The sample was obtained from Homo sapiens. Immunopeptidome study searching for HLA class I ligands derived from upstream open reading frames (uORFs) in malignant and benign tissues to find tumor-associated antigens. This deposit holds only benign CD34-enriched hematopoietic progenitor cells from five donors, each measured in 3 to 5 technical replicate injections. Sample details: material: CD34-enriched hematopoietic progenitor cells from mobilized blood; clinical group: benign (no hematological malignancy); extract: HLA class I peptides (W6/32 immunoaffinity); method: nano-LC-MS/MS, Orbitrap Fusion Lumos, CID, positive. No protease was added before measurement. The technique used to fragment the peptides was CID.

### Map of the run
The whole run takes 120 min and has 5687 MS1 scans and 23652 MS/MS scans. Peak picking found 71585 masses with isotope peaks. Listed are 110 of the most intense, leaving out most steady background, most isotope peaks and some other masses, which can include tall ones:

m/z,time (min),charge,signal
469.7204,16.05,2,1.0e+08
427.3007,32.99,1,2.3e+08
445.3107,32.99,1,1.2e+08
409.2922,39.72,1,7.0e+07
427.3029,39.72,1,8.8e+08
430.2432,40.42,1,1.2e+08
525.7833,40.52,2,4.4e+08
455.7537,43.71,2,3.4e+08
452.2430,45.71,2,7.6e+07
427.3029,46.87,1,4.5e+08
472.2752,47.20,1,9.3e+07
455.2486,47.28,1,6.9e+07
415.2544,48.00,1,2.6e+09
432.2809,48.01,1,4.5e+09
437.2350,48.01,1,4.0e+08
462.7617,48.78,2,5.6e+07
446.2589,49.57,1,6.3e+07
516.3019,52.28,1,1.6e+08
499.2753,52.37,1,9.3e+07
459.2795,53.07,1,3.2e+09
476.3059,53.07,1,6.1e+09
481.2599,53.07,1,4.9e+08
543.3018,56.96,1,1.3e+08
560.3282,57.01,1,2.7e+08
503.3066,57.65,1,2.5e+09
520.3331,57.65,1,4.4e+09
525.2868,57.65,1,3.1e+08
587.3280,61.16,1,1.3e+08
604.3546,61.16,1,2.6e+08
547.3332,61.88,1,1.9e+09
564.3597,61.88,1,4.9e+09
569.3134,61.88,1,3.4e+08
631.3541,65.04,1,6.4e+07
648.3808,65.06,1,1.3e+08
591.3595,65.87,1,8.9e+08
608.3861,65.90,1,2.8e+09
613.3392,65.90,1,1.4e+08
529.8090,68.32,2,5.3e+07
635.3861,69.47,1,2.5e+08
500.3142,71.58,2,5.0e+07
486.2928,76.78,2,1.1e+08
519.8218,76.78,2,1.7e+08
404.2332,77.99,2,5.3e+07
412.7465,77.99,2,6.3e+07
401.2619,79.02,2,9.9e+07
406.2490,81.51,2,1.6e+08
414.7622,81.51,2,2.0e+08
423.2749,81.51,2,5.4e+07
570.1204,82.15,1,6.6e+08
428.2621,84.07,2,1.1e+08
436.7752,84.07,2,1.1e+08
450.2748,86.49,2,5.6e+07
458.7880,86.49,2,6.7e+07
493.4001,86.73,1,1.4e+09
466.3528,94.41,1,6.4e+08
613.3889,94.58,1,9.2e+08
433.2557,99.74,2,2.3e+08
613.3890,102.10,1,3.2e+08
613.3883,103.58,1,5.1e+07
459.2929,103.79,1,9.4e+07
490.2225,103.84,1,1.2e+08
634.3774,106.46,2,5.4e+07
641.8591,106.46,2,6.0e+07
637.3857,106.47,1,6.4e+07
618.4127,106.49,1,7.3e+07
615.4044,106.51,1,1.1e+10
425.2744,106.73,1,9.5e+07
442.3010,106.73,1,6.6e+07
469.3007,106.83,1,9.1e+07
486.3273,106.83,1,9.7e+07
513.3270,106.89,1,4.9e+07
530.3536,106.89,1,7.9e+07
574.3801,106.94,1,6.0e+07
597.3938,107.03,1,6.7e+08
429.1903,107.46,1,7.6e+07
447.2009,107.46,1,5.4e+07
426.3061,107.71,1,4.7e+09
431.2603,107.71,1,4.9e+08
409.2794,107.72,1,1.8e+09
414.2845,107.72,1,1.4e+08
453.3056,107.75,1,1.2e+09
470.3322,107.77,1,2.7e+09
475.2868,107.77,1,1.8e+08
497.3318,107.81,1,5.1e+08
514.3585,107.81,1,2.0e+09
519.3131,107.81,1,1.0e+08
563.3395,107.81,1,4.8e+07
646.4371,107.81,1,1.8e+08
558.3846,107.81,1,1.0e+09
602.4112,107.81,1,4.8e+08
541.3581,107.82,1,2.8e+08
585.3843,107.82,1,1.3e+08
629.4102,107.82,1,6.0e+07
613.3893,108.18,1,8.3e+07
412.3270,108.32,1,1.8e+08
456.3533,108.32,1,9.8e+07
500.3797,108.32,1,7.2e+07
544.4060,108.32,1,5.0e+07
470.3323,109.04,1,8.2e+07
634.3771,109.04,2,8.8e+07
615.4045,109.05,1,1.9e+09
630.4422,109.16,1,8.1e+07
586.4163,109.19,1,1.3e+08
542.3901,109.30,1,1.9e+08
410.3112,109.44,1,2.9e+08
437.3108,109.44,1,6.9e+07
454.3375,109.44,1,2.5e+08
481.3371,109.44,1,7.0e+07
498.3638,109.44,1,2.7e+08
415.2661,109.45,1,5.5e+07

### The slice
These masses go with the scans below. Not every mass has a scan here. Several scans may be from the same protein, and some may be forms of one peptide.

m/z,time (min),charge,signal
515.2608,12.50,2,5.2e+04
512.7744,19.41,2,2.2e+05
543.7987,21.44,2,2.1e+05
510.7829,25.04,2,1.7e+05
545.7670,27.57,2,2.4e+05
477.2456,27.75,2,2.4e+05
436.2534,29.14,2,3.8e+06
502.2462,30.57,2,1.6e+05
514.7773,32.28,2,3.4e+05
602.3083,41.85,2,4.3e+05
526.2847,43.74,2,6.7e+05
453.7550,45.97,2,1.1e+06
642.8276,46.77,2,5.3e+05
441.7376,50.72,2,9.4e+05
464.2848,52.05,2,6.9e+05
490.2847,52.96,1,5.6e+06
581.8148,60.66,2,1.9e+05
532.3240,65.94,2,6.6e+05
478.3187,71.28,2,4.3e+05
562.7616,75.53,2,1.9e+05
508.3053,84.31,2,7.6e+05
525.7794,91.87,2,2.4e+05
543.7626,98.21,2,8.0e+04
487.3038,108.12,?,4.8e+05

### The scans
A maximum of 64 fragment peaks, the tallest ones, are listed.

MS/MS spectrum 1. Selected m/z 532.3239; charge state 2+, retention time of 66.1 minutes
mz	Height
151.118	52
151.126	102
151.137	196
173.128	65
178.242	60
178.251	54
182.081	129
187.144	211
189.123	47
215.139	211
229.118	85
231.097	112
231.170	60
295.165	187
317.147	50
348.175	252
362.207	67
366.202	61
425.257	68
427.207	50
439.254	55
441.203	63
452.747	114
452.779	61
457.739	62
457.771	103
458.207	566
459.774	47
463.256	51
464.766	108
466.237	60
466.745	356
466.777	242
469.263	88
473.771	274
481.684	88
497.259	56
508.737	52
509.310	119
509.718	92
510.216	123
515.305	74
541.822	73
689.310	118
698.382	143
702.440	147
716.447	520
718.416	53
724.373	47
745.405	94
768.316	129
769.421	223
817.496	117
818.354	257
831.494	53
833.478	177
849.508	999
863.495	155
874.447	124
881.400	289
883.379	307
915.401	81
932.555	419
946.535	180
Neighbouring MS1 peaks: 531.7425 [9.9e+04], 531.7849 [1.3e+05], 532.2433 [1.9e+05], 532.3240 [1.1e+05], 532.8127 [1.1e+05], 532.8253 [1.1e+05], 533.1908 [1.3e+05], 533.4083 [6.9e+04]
Ions assigned: 231.170 -> y2, 702.440 -> y6, 849.508 -> y7, 425.257 -> y7++, 215.139 -> b2, 362.207 -> b3, 463.256 -> b4, 833.478 -> b7, 932.555 -> b8, 466.777 -> b8++, 831.494 -> y7-H2O, 457.771 -> b8-H2O++, 187.144 -> a2
ID: TLFTKELVL 99%
Source protein: Staphylococcal nuclease domain-containing protein 1 (SND1, Q7KZF4)
Likely co-fragmented peptide: SLFRVITEV, 2+, precursor 532.31. Ions: 348.175 -> y3, 716.447 -> b6, 817.496 -> b7, 863.495 -> y7, 946.535 -> b8

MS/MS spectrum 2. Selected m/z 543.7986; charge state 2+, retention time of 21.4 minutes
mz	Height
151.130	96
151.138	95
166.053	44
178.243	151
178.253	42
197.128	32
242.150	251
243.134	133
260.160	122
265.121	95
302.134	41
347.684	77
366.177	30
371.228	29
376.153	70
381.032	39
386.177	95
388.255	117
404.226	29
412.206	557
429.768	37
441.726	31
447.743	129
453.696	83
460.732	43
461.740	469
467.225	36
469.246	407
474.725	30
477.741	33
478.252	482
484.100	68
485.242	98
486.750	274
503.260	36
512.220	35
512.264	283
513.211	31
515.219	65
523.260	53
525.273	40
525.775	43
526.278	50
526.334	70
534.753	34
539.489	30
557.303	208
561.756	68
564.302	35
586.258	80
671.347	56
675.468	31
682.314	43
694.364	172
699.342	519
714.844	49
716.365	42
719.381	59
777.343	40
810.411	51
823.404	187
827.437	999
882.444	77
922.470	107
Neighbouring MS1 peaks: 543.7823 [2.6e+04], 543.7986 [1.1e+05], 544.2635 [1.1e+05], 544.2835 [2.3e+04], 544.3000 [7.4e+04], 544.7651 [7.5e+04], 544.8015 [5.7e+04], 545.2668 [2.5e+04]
Ions assigned: 260.160 -> y2, 388.255 -> y3, 386.177 -> b3, 515.219 -> b4, 586.258 -> b5, 699.342 -> b6, 827.437 -> b7, 478.252 -> b8++, 242.150 -> y2-H2O, 243.134 -> y2-NH3, 371.228 -> y3-NH3, 682.314 -> b6-NH3, 810.411 -> b7-NH3, 469.246 -> b8-H2O++, 671.347 -> a6
ID: NRDEAIKQL 99%
Source protein: Myosin-9 (MYH9, P35579)
Likely co-fragmented peptide: DRTAIHEVM(+15.99), 2+, precursor 544.26. Ions: 166.053 -> y1, 265.121 -> y2, 557.303 -> b5, 694.364 -> b6, 823.404 -> b7, 922.470 -> b8

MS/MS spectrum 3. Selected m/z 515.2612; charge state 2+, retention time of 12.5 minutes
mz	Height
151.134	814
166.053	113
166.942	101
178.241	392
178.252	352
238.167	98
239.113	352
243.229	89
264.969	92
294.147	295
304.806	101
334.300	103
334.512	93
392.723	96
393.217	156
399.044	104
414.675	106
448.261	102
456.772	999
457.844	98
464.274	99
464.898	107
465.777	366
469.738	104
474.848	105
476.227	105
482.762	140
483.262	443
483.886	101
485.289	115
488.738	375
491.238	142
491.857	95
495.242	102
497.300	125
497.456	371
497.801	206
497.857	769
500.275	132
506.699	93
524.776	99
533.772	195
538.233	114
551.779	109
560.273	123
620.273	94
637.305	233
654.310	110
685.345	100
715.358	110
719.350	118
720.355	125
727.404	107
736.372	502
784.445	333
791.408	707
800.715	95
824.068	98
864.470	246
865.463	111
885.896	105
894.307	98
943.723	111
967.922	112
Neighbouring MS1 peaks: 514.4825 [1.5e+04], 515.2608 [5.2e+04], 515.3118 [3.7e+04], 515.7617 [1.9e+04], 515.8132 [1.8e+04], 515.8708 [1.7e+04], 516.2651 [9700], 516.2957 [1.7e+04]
Ions assigned: 166.053 -> y1, 294.147 -> y2, 393.217 -> y3, 791.408 -> y7, 239.113 -> b2, 538.233 -> b5, 637.305 -> b6, 736.372 -> b7, 864.470 -> b8, 727.404 -> y7-CH4SO, 620.273 -> b6-NH3, 719.350 -> b7-NH3, 483.262 -> p-CH4SO++
ID: THNNAVVKM(+15.99) 99%
Source protein: Hexokinase-1 (HK1, P19367)

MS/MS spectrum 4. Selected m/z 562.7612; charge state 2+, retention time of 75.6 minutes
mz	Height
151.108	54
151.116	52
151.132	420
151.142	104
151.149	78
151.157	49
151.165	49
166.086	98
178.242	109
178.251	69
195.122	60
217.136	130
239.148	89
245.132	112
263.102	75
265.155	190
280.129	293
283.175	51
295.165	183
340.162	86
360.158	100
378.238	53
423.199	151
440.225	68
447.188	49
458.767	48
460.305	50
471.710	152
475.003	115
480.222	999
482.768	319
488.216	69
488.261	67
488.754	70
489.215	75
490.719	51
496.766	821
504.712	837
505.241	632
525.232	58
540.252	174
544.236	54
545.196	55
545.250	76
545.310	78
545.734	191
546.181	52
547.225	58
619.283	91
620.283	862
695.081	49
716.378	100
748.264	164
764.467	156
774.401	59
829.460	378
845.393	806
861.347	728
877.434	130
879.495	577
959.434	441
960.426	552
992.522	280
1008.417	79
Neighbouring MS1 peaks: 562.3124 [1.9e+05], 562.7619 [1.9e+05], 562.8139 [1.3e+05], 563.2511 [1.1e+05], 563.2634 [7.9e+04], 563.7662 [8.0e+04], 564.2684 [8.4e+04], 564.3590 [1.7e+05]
Ions assigned: 166.086 -> y1, 280.129 -> y2, 505.241 -> y4, 619.283 -> y5, 620.283 -> b5, 845.393 -> b7, 959.434 -> b8, 263.102 -> y2-NH3, 488.216 -> y4-NH3, 489.215 -> b4-NH3, 340.162 -> int. NPQ
ID: NPFFNPQNF 98%
Source protein: SCY1-like protein 2 (SCYL2, Q6P3W7)
Likely co-fragmented peptide: MLDSLRIYL, 2+, precursor 562.31. Ions: 245.132 -> b2, 295.165 -> y2, 360.158 -> b3, 447.188 -> b4, 716.378 -> b6, 764.467 -> y6, 829.460 -> b7, 879.495 -> y7, 992.522 -> b8

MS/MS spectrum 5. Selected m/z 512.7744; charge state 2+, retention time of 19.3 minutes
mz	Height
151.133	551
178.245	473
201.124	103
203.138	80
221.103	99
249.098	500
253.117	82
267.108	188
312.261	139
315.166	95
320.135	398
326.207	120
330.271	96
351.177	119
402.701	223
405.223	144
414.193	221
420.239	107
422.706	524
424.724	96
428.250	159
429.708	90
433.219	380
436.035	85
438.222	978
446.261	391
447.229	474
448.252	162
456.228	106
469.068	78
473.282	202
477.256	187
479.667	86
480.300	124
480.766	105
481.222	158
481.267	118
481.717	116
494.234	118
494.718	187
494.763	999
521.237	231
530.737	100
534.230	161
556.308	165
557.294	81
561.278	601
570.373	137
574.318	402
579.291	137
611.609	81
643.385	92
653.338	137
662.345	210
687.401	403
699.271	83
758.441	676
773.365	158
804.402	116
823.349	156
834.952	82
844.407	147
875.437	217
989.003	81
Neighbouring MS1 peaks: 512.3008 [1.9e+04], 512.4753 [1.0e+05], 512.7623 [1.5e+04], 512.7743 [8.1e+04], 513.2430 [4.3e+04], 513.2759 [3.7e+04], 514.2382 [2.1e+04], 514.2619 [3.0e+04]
Ions assigned: 203.138 -> y2, 446.261 -> y4, 574.318 -> y5, 687.401 -> y6, 758.441 -> y7, 448.252 -> y8++, 267.108 -> b2, 579.291 -> b5, 447.229 -> b8++, 428.250 -> y4-H2O, 556.308 -> y5-H2O, 557.294 -> y5-NH3, 249.098 -> b2-H2O, 320.135 -> b3-H2O, 433.219 -> b4-H2O, 561.278 -> b5-H2O, 804.402 -> b7-H2O, 402.701 -> b7-H2O++, 875.437 -> b8-H2O, 438.222 -> b8-H2O++, 315.166 -> int. KDA
ID: EHALQKDAL 99%
Source protein: Structural maintenance of chromosomes protein 4 (SMC4, Q9NTJ3)

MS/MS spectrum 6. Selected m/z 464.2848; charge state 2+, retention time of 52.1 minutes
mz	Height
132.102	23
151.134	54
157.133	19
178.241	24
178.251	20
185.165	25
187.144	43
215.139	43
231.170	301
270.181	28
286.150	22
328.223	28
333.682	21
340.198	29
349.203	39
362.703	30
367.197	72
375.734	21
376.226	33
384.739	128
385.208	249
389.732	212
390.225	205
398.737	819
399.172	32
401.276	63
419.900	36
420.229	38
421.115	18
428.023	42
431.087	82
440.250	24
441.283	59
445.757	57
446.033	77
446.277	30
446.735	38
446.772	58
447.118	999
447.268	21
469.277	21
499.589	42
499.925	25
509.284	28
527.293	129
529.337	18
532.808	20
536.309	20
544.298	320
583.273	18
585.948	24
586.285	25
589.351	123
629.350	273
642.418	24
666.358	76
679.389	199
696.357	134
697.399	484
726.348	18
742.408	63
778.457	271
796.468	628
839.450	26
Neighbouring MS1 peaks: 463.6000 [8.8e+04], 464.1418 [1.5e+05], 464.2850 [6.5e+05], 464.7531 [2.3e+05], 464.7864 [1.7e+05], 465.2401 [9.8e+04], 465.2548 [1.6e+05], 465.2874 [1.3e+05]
Ions assigned: 132.102 -> y1, 231.170 -> y2, 401.276 -> y4, 529.337 -> y5, 642.418 -> y6, 286.150 -> b2, 527.293 -> b4, 697.399 -> b6, 349.203 -> b6++, 796.468 -> b7, 398.737 -> b7++, 509.284 -> b4-H2O, 679.389 -> b6-H2O, 340.198 -> b6-H2O++, 778.457 -> b7-H2O, 389.732 -> b7-H2O++, 390.225 -> b7-NH3++, 270.181 -> int. GLV
ID: ERLQGLVL 99%
Source protein: Serine/threonine-protein kinase Nek9 (NEK9, Q8TD19)

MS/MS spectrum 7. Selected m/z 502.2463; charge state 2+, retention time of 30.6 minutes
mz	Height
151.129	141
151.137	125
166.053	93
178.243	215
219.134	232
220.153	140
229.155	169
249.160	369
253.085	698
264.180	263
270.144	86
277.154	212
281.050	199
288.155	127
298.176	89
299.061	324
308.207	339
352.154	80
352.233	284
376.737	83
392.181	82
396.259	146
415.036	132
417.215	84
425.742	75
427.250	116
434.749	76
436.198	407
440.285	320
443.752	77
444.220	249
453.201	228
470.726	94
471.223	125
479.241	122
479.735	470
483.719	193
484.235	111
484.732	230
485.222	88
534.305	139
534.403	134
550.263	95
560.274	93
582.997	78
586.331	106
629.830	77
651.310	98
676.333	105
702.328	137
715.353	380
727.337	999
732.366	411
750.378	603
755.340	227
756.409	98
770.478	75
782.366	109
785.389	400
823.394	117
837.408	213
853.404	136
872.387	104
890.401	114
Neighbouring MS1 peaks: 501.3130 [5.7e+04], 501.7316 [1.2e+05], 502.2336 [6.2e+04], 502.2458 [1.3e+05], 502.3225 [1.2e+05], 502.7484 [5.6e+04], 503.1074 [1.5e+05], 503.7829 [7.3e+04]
Ions assigned: none
ID: unknown

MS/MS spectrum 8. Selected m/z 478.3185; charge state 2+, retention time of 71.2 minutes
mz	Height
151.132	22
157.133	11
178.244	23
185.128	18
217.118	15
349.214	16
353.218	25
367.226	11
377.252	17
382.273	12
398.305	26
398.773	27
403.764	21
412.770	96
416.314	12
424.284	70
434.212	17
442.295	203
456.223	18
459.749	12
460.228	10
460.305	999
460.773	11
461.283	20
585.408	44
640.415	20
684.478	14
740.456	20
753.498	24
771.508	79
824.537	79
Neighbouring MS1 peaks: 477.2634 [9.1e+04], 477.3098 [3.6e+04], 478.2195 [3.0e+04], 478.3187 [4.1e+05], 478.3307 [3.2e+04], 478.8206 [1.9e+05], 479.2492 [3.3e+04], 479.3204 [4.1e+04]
Ions assigned: 585.408 -> y5, 684.478 -> y6, 771.508 -> y7, 185.128 -> b2, 640.415 -> b6, 753.498 -> b7, 377.252 -> b7++, 824.537 -> b8, 412.770 -> b8++, 353.218 -> b4-H2O, 403.764 -> b8-H2O++, 157.133 -> a2
ID: ALSVLRLAL 99%
Source protein: Serine protease inhibitor Kazal-type 2 (SPINK2, P20155)

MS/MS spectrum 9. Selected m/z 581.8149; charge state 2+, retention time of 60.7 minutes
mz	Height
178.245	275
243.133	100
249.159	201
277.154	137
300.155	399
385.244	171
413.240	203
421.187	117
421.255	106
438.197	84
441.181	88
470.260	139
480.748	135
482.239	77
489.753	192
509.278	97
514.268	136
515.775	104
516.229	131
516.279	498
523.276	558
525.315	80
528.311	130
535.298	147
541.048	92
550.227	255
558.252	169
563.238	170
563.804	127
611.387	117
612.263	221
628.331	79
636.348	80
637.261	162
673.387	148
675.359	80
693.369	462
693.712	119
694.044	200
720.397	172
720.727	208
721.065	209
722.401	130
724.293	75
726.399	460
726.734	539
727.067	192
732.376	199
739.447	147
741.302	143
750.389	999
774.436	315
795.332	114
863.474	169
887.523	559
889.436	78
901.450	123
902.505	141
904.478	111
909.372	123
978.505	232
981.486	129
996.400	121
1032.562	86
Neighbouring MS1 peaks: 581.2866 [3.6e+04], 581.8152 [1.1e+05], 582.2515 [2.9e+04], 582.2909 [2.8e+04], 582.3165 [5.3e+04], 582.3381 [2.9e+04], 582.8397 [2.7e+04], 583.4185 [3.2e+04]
Ions assigned: 421.255 -> y3, 535.298 -> y4, 636.348 -> y5, 693.369 -> y6, 750.389 -> y7, 863.474 -> y8, 978.505 -> y9, 489.753 -> y9++, 300.155 -> b3, 413.240 -> b4, 470.260 -> b5, 628.331 -> b7, 889.436 -> b9, 523.276 -> b10++, 675.359 -> y6-H2O, 732.376 -> y7-H2O, 480.748 -> y9-H2O++, 514.268 -> b10-H2O++, 385.244 -> a4
ID: ALDLGGTNFRV 99%
Source protein: Hexokinase-1 (HK1, P19367) (or a close relative)

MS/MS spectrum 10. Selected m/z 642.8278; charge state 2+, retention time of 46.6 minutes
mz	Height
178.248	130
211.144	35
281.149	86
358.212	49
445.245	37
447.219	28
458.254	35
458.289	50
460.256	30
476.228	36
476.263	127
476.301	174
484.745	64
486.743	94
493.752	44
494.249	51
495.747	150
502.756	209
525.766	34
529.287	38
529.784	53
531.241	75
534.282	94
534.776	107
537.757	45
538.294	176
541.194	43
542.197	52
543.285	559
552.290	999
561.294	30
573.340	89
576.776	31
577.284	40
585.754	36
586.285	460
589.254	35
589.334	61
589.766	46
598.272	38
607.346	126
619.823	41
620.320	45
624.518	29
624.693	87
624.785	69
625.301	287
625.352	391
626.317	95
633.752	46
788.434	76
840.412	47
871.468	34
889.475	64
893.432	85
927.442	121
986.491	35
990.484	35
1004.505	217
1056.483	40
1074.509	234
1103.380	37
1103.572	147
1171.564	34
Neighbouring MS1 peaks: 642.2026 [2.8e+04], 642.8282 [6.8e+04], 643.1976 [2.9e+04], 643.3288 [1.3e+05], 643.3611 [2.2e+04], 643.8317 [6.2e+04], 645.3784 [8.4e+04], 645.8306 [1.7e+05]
Ions assigned: 281.149 -> y2, 840.412 -> y7, 927.442 -> y8, 1074.509 -> y9, 537.757 -> y9++, 1171.564 -> y10, 586.285 -> y10++, 211.144 -> b2, 358.212 -> b3, 445.245 -> b4, 573.340 -> b5, 788.434 -> b7, 889.475 -> b8, 1004.505 -> b9, 502.756 -> b9++, 1103.572 -> b10, 552.290 -> b10++, 577.284 -> y10-H2O++, 871.468 -> b8-H2O, 986.491 -> b9-H2O, 493.752 -> b9-H2O++, 543.285 -> b10-H2O++, 460.256 -> int. PFSK, 494.249 -> b9-H2O++ iso1
ID: LPFSKSQTDVY 99%
Source protein: Spastin (SPAST, Q9UBP0)

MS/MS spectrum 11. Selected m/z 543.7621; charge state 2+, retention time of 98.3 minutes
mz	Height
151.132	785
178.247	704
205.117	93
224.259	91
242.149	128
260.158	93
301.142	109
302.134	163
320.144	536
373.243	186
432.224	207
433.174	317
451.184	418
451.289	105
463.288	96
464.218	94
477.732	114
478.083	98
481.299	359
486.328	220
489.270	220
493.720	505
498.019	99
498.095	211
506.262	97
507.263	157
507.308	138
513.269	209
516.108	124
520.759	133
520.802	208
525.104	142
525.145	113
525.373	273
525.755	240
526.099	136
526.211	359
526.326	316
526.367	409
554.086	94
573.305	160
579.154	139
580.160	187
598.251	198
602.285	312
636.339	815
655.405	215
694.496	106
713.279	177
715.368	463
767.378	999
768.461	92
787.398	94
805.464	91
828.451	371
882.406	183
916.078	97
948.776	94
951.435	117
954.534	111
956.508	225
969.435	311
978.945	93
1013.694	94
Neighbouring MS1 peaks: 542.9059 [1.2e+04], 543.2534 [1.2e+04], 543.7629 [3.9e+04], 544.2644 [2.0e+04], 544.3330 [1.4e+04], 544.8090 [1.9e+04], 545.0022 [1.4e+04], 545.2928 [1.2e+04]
Ions assigned: 205.117 -> y2, 320.144 -> y3, 451.184 -> y4, 598.251 -> y5, 713.279 -> y6, 489.270 -> b4, 636.339 -> b5, 767.378 -> b6, 882.406 -> b7, 969.435 -> b8, 302.134 -> y3-H2O, 433.174 -> y4-H2O, 951.435 -> b8-H2O
ID: ILFDFMDSV 99%
Source protein: Serine/threonine-protein phosphatase 2A 56 kDa regulatory subunit alpha isoform (PPP2R5A, Q15172)
Likely co-fragmented peptide: MLDEILLQL, 2+, precursor 544.31. Ions: 260.158 -> y2, 373.243 -> y3, 486.328 -> y4, 602.285 -> b5, 715.368 -> b6, 828.451 -> b7, 956.508 -> b8

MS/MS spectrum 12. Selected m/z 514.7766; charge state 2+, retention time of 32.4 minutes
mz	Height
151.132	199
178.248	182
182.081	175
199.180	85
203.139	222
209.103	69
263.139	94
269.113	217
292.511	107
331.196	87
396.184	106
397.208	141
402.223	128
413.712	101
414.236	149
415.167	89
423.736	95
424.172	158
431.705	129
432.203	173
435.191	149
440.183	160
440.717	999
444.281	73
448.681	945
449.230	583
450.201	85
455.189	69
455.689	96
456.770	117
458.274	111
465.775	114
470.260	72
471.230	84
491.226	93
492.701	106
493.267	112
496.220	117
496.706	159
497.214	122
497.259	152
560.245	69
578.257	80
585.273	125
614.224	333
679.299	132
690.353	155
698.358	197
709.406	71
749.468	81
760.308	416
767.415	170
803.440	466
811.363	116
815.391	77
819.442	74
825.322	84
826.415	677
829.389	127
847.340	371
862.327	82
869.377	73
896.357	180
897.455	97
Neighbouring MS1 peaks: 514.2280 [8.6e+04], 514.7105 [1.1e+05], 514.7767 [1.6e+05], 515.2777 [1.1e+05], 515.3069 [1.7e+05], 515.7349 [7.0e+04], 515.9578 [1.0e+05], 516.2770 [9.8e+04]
Ions assigned: 203.139 -> y2, 331.196 -> y3, 444.281 -> y4, 471.230 -> b4, 585.273 -> b5, 698.358 -> b6, 826.415 -> b7, 413.712 -> b7++, 897.455 -> b8, 449.230 -> b8++, 440.717 -> b8-NH3++
ID: NREANLQAL 99%
Source protein: Ubiquilin-4 (UBQLN4, Q9NRR5) (or a close relative)

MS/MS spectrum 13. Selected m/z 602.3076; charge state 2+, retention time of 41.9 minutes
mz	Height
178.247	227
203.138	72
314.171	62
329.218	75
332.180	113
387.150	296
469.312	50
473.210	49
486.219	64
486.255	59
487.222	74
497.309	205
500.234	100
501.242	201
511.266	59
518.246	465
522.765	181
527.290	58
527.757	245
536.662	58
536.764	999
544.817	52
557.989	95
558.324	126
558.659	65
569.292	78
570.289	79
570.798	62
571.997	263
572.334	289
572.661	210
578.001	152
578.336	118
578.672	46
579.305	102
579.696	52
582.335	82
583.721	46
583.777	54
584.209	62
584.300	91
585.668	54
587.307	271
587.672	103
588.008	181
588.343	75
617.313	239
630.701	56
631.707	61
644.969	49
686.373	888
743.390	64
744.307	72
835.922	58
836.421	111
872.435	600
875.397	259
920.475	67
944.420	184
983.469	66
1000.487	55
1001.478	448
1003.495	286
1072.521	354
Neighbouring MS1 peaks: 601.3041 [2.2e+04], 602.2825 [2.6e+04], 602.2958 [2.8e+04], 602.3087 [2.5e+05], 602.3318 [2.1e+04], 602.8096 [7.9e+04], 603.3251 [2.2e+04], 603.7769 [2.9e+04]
Ions assigned: 203.138 -> y2, 332.180 -> y3, 518.246 -> y5, 617.313 -> y6, 875.397 -> y8, 1003.495 -> y9, 329.218 -> b3, 587.307 -> b5, 686.373 -> b6, 743.390 -> b7, 872.435 -> b8, 1001.478 -> b9, 501.242 -> b9++, 1072.521 -> b10, 536.764 -> b10++, 314.171 -> y3-H2O, 500.234 -> y5-H2O, 569.292 -> b5-H2O, 983.469 -> b9-H2O, 527.757 -> b10-H2O++, 387.150 -> int. GEEA, 486.255 -> int. KEEV
ID: SLKEEVGEEAI 99%
Source protein: Myosin-9 (MYH9, P35579)

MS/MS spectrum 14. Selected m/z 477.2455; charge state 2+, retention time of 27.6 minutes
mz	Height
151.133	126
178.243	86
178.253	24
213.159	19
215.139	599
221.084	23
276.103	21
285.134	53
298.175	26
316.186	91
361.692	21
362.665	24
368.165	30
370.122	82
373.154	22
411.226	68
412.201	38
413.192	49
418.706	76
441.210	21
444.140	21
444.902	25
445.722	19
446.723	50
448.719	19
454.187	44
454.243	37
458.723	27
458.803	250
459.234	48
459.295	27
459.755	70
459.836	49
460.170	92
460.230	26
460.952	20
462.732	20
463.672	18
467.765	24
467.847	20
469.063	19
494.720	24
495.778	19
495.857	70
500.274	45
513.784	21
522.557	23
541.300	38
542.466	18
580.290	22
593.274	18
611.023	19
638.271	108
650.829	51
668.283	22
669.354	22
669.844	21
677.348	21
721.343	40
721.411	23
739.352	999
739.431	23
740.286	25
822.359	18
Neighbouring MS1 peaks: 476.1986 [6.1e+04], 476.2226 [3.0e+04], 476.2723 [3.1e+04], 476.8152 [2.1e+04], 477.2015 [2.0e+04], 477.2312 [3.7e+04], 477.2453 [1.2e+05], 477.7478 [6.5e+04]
Ions assigned: 215.139 -> y2, 541.300 -> y5, 669.354 -> y6, 285.134 -> b2, 413.192 -> b3, 739.352 -> b6, 418.706 -> b7++, 593.274 -> b5-H2O, 721.343 -> b6-H2O
ID: FHQPTQPV 99%
Source protein: Ubiquitin-conjugating enzyme E2 J1 (UBE2J1, Q9Y385)

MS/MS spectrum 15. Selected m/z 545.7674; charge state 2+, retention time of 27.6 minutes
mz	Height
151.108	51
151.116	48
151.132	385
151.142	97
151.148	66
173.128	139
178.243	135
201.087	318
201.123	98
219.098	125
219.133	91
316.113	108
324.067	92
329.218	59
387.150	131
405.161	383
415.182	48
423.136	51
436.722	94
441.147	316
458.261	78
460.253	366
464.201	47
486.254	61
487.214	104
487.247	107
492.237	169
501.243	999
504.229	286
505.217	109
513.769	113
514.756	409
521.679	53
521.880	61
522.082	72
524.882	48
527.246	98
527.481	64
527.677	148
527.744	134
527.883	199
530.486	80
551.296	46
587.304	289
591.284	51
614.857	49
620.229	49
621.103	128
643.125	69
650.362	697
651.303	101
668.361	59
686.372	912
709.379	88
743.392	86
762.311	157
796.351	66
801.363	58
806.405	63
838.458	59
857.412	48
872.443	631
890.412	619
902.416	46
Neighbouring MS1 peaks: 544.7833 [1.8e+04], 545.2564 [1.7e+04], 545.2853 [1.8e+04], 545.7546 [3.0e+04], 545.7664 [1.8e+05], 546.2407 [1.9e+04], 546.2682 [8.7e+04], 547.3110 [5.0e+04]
Against scan 13, this peptide measures about 113.08 Da lighter. Shared peaks include scan 13's b3, b5, b6, b7, b8 and b9++. Shifted by that mass: scan 13's y3 to 219.098 (y2 here), y5 to 405.161 (y4 here), y6 to 504.229 (y5 here), y8 to 762.311 (y7 here), y9 to 890.412 (y8 here).
Ions assigned: 219.098 -> y2, 405.161 -> y4, 504.229 -> y5, 762.311 -> y7, 890.412 -> y8, 201.123 -> b2, 329.218 -> b3, 458.261 -> b4, 587.304 -> b5, 686.372 -> b6, 743.392 -> b7, 872.443 -> b8, 436.722 -> b8++, 501.243 -> b9++, 201.087 -> y2-H2O, 387.150 -> y4-H2O, 668.361 -> b6-H2O, 492.237 -> b9-H2O++, 173.128 -> a2, 316.113 -> int. GEE, 415.182 -> int. EEVG, 486.254 -> int. KEEV
ID: SLKEEVGEEA 99%
Source protein: Myosin-9 (MYH9, P35579)

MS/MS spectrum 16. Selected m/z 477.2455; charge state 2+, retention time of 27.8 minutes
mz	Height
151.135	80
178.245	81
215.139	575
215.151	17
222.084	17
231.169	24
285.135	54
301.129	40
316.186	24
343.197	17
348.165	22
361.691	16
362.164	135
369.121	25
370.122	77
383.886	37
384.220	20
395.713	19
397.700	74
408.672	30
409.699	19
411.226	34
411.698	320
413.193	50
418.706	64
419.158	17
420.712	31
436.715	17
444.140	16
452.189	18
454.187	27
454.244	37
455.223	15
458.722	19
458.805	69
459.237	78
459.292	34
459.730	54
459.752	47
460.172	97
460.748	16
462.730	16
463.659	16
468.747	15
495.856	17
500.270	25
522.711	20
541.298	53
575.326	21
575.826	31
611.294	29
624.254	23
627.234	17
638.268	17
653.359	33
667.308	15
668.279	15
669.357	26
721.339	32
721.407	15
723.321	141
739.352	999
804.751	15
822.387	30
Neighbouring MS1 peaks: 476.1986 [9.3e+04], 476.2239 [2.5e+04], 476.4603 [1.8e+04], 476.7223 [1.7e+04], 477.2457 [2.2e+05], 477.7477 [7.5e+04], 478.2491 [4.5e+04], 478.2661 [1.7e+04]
The same precursor as scan 14 and at about the same time. Recurring here: scan 14's b2, b3, b6, b7++, y2, y5 and y6.
Ions assigned: 215.139 -> y2, 343.197 -> y3, 541.298 -> y5, 669.357 -> y6, 285.135 -> b2, 413.193 -> b3, 611.294 -> b5, 739.352 -> b6, 418.706 -> b7++, 721.339 -> b6-H2O, 409.699 -> b7-H2O++, 455.223 -> int. QPTQ
ID: FHQPTQPV 99%
Source protein: Ubiquitin-conjugating enzyme E2 J1 (UBE2J1, Q9Y385)

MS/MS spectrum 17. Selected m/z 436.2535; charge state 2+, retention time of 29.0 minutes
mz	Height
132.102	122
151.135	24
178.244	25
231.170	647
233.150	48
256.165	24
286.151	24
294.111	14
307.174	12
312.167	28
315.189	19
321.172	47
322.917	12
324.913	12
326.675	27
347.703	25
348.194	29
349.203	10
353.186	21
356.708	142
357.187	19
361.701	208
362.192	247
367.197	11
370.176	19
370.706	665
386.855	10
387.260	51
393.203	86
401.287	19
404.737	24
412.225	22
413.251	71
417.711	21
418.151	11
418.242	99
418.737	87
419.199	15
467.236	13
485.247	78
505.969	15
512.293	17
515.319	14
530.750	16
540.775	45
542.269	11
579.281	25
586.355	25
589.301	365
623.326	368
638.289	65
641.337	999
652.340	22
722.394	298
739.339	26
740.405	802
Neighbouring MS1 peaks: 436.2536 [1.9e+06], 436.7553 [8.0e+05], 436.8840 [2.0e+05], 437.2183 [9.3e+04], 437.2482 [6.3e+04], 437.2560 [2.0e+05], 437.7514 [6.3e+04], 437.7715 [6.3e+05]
Ions assigned: 132.102 -> y1, 231.170 -> y2, 387.260 -> y4, 515.319 -> y5, 586.355 -> y6, 286.151 -> b2, 357.187 -> b3, 485.247 -> b4, 542.269 -> b5, 641.337 -> b6, 321.172 -> b6++, 740.405 -> b7, 370.706 -> b7++, 467.236 -> b4-H2O, 623.326 -> b6-H2O, 312.167 -> b6-H2O++, 722.394 -> b7-H2O, 361.701 -> b7-H2O++, 362.192 -> b7-NH3++, 256.165 -> int. GVV
ID: ERAQGVVL 99%
Source protein: Actin-related protein 2/3 complex subunit 5-like protein (ARPC5L, Q9BPX5)

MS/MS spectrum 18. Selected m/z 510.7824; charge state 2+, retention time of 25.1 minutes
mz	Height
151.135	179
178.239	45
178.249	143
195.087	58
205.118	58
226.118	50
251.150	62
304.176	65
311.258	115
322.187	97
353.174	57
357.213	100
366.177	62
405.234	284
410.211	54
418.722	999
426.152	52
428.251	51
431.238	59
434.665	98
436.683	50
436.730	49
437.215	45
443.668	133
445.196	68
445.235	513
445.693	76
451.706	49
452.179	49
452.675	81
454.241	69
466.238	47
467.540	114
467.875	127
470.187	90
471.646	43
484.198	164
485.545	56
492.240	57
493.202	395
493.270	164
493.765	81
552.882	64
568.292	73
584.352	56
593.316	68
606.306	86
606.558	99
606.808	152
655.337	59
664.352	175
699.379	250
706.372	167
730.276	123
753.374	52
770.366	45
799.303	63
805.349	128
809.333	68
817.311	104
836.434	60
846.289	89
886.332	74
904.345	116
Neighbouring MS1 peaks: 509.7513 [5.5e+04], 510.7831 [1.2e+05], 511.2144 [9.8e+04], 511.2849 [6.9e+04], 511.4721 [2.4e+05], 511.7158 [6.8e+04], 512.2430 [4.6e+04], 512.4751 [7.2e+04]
Ions assigned: 357.213 -> y3, 428.251 -> y4, 584.352 -> y5, 699.379 -> y6, 836.434 -> y7, 418.722 -> y7++, 322.187 -> b3, 437.215 -> b4, 593.316 -> b5, 664.352 -> b6, 445.235 -> b8++, 410.211 -> y7-NH3++, 304.176 -> b3-H2O, 366.177 -> int. LHD
ID: ALHDRAPQL 99%
Source protein: Set1/Ash2 histone methyltransferase complex subunit ASH2 (ASH2L, Q9UBL3)

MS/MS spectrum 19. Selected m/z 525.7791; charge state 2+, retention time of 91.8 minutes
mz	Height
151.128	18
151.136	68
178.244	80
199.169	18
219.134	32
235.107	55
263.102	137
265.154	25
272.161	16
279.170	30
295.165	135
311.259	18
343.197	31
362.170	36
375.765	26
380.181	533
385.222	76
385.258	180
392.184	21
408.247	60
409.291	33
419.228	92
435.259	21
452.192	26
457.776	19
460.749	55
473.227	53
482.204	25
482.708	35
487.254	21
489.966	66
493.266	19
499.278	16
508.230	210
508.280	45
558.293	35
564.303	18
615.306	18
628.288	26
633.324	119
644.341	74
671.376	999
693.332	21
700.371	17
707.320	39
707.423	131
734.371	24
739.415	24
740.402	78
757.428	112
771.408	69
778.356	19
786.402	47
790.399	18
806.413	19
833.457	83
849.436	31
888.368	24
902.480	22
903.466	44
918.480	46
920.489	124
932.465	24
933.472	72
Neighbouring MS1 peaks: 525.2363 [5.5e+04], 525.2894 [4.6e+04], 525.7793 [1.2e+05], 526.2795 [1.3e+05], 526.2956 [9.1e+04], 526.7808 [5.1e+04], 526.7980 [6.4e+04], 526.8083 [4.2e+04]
Ions assigned: 265.154 -> y2, 380.181 -> y3, 493.266 -> y4, 564.303 -> y5, 790.399 -> y7, 487.254 -> b4, 558.293 -> b5, 671.376 -> b6, 786.402 -> b7, 933.472 -> b8, 362.170 -> y3-H2O, 235.107 -> int. DF-CO, 263.102 -> int. DF
ID: FLPEALDFV 99%
Source protein: Nucleoporin NUP188 (NUP188, Q5SRE5)

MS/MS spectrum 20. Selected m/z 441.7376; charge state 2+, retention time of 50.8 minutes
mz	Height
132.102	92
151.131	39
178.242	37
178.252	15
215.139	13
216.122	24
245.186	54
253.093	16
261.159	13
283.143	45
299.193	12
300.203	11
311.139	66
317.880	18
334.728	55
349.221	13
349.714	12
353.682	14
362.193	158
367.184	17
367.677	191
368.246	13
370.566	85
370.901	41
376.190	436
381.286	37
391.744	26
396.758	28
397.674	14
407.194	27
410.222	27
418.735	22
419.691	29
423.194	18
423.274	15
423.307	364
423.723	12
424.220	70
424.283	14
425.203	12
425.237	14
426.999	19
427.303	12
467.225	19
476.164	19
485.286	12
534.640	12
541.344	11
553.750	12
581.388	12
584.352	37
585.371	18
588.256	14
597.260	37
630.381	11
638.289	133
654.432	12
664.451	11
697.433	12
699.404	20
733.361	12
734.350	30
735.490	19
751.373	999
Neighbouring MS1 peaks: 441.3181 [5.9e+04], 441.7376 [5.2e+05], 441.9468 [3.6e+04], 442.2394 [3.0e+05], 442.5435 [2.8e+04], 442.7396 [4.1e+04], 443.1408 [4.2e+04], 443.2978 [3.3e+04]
Ions assigned: 132.102 -> y1, 245.186 -> y2, 630.381 -> y6, 253.093 -> b2, 467.225 -> b4, 638.289 -> b6, 751.373 -> b7, 376.190 -> b7++, 733.361 -> b7-H2O, 734.350 -> b7-NH3, 367.184 -> b7-H2O++, 367.677 -> b7-NH3++, 215.139 -> int. TL
ID: DHTLGNII 99%
Source protein: DNA-directed RNA polymerase II subunit RPB11-b2 (POLR2J3, Q9H1A7) (or a close relative)

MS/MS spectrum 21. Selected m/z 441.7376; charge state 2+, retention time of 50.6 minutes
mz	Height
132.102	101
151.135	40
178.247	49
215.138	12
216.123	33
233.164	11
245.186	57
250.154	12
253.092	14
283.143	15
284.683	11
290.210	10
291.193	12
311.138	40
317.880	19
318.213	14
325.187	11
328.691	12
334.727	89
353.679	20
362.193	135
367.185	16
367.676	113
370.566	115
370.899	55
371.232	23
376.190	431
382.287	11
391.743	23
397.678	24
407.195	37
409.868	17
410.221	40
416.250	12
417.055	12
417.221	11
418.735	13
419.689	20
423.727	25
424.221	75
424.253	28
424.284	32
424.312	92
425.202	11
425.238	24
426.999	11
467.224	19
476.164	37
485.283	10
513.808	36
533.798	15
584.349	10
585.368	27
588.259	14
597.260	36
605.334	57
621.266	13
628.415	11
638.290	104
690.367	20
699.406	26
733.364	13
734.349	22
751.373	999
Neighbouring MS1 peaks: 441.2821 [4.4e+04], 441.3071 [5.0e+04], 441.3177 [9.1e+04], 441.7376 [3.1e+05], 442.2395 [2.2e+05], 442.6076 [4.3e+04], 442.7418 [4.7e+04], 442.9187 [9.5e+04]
Same precursor as scan 20 and at about the same time. Recurring here: that scan's b2, b4, b6, b7, b7++, y1 and y2.
Ions assigned: 132.102 -> y1, 245.186 -> y2, 416.250 -> y4, 253.092 -> b2, 467.224 -> b4, 638.290 -> b6, 751.373 -> b7, 376.190 -> b7++, 621.266 -> b6-NH3, 311.138 -> b6-NH3++, 733.364 -> b7-H2O, 734.349 -> b7-NH3, 367.185 -> b7-H2O++, 367.676 -> b7-NH3++, 215.138 -> int. TL
ID: DHTLGNII 98%
Source protein: DNA-directed RNA polymerase II subunit RPB11-b2 (POLR2J3, Q9H1A7) (or a close relative)

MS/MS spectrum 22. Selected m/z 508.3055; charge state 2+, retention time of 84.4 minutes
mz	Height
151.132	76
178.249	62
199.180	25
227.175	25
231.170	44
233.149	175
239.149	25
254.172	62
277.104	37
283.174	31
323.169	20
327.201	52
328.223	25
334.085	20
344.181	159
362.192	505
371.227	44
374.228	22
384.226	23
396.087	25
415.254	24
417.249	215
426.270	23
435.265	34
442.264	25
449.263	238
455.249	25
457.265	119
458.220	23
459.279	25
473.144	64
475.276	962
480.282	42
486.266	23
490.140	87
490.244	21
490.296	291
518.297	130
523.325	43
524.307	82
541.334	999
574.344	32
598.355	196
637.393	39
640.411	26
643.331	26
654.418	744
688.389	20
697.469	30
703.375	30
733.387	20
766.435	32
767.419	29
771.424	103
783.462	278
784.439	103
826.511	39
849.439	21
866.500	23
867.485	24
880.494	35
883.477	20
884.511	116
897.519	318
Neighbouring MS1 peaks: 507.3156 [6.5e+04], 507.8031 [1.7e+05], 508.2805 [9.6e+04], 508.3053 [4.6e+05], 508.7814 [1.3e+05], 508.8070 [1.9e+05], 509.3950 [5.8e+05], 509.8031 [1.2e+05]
Ions assigned: 233.149 -> y2, 362.192 -> y3, 475.276 -> y4, 574.344 -> y5, 688.389 -> y6, 227.175 -> b2, 328.223 -> b3, 442.264 -> b4, 541.334 -> b5, 654.418 -> b6, 783.462 -> b7, 884.511 -> b8, 344.181 -> y3-H2O, 457.265 -> y4-H2O, 771.424 -> y7-H2O, 523.325 -> b5-H2O, 524.307 -> b5-NH3, 637.393 -> b6-NH3, 766.435 -> b7-NH3, 866.500 -> b8-H2O, 867.485 -> b8-NH3, 199.180 -> a2, 327.201 -> int. NVL
ID: LLTNVLETL 99%
Source protein: Cleavage and polyadenylation specificity factor subunit 2 (CPSF2, Q9P2I0)

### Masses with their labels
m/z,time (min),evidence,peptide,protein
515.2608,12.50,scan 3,THNNAVVKM(+15.99),HK1
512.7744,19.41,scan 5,EHALQKDAL,SMC4
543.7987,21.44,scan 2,NRDEAIKQL,MYH9
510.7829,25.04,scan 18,ALHDRAPQL,ASH2L
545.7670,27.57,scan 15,SLKEEVGEEA,MYH9
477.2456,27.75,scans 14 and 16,FHQPTQPV,UBE2J1
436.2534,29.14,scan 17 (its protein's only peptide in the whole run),ERAQGVVL,ARPC5L (rests on one peptide)
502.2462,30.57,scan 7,unlabelled,-
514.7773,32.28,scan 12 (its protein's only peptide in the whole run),NREANLQAL,UBQLN4 (or a close relative) (rests on one peptide)
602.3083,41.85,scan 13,SLKEEVGEEAI,MYH9
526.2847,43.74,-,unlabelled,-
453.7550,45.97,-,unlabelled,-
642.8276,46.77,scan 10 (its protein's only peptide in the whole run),LPFSKSQTDVY,SPAST (rests on one peptide)
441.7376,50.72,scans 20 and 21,DHTLGNII,POLR2J3 (or a close relative)
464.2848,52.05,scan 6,ERLQGLVL,NEK9
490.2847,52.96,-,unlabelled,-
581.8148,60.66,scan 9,ALDLGGTNFRV,HK1 (or a close relative)
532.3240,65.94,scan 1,TLFTKELVL,SND1
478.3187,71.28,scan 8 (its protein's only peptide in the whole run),ALSVLRLAL,SPINK2 (rests on one peptide)
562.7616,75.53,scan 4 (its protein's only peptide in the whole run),NPFFNPQNF,SCYL2 (rests on one peptide)
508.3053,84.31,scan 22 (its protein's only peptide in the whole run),LLTNVLETL,CPSF2 (rests on one peptide)
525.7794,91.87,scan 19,FLPEALDFV,NUP188
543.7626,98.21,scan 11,ILFDFMDSV,PPP2R5A
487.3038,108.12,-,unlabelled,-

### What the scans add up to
- Scans 2, 13 and 15: 3 peptides of Myosin-9 (MYH9, P35579). These scans cover residues 45-55 and 1632-1640 of its 1960 residues.
- Scans 3 and 9: 2 peptides of Hexokinase-1 (HK1, P19367). These scans cover residues 503-511 and 530-540 of its 917 residues. 1 of the peptides could also come from a close relative.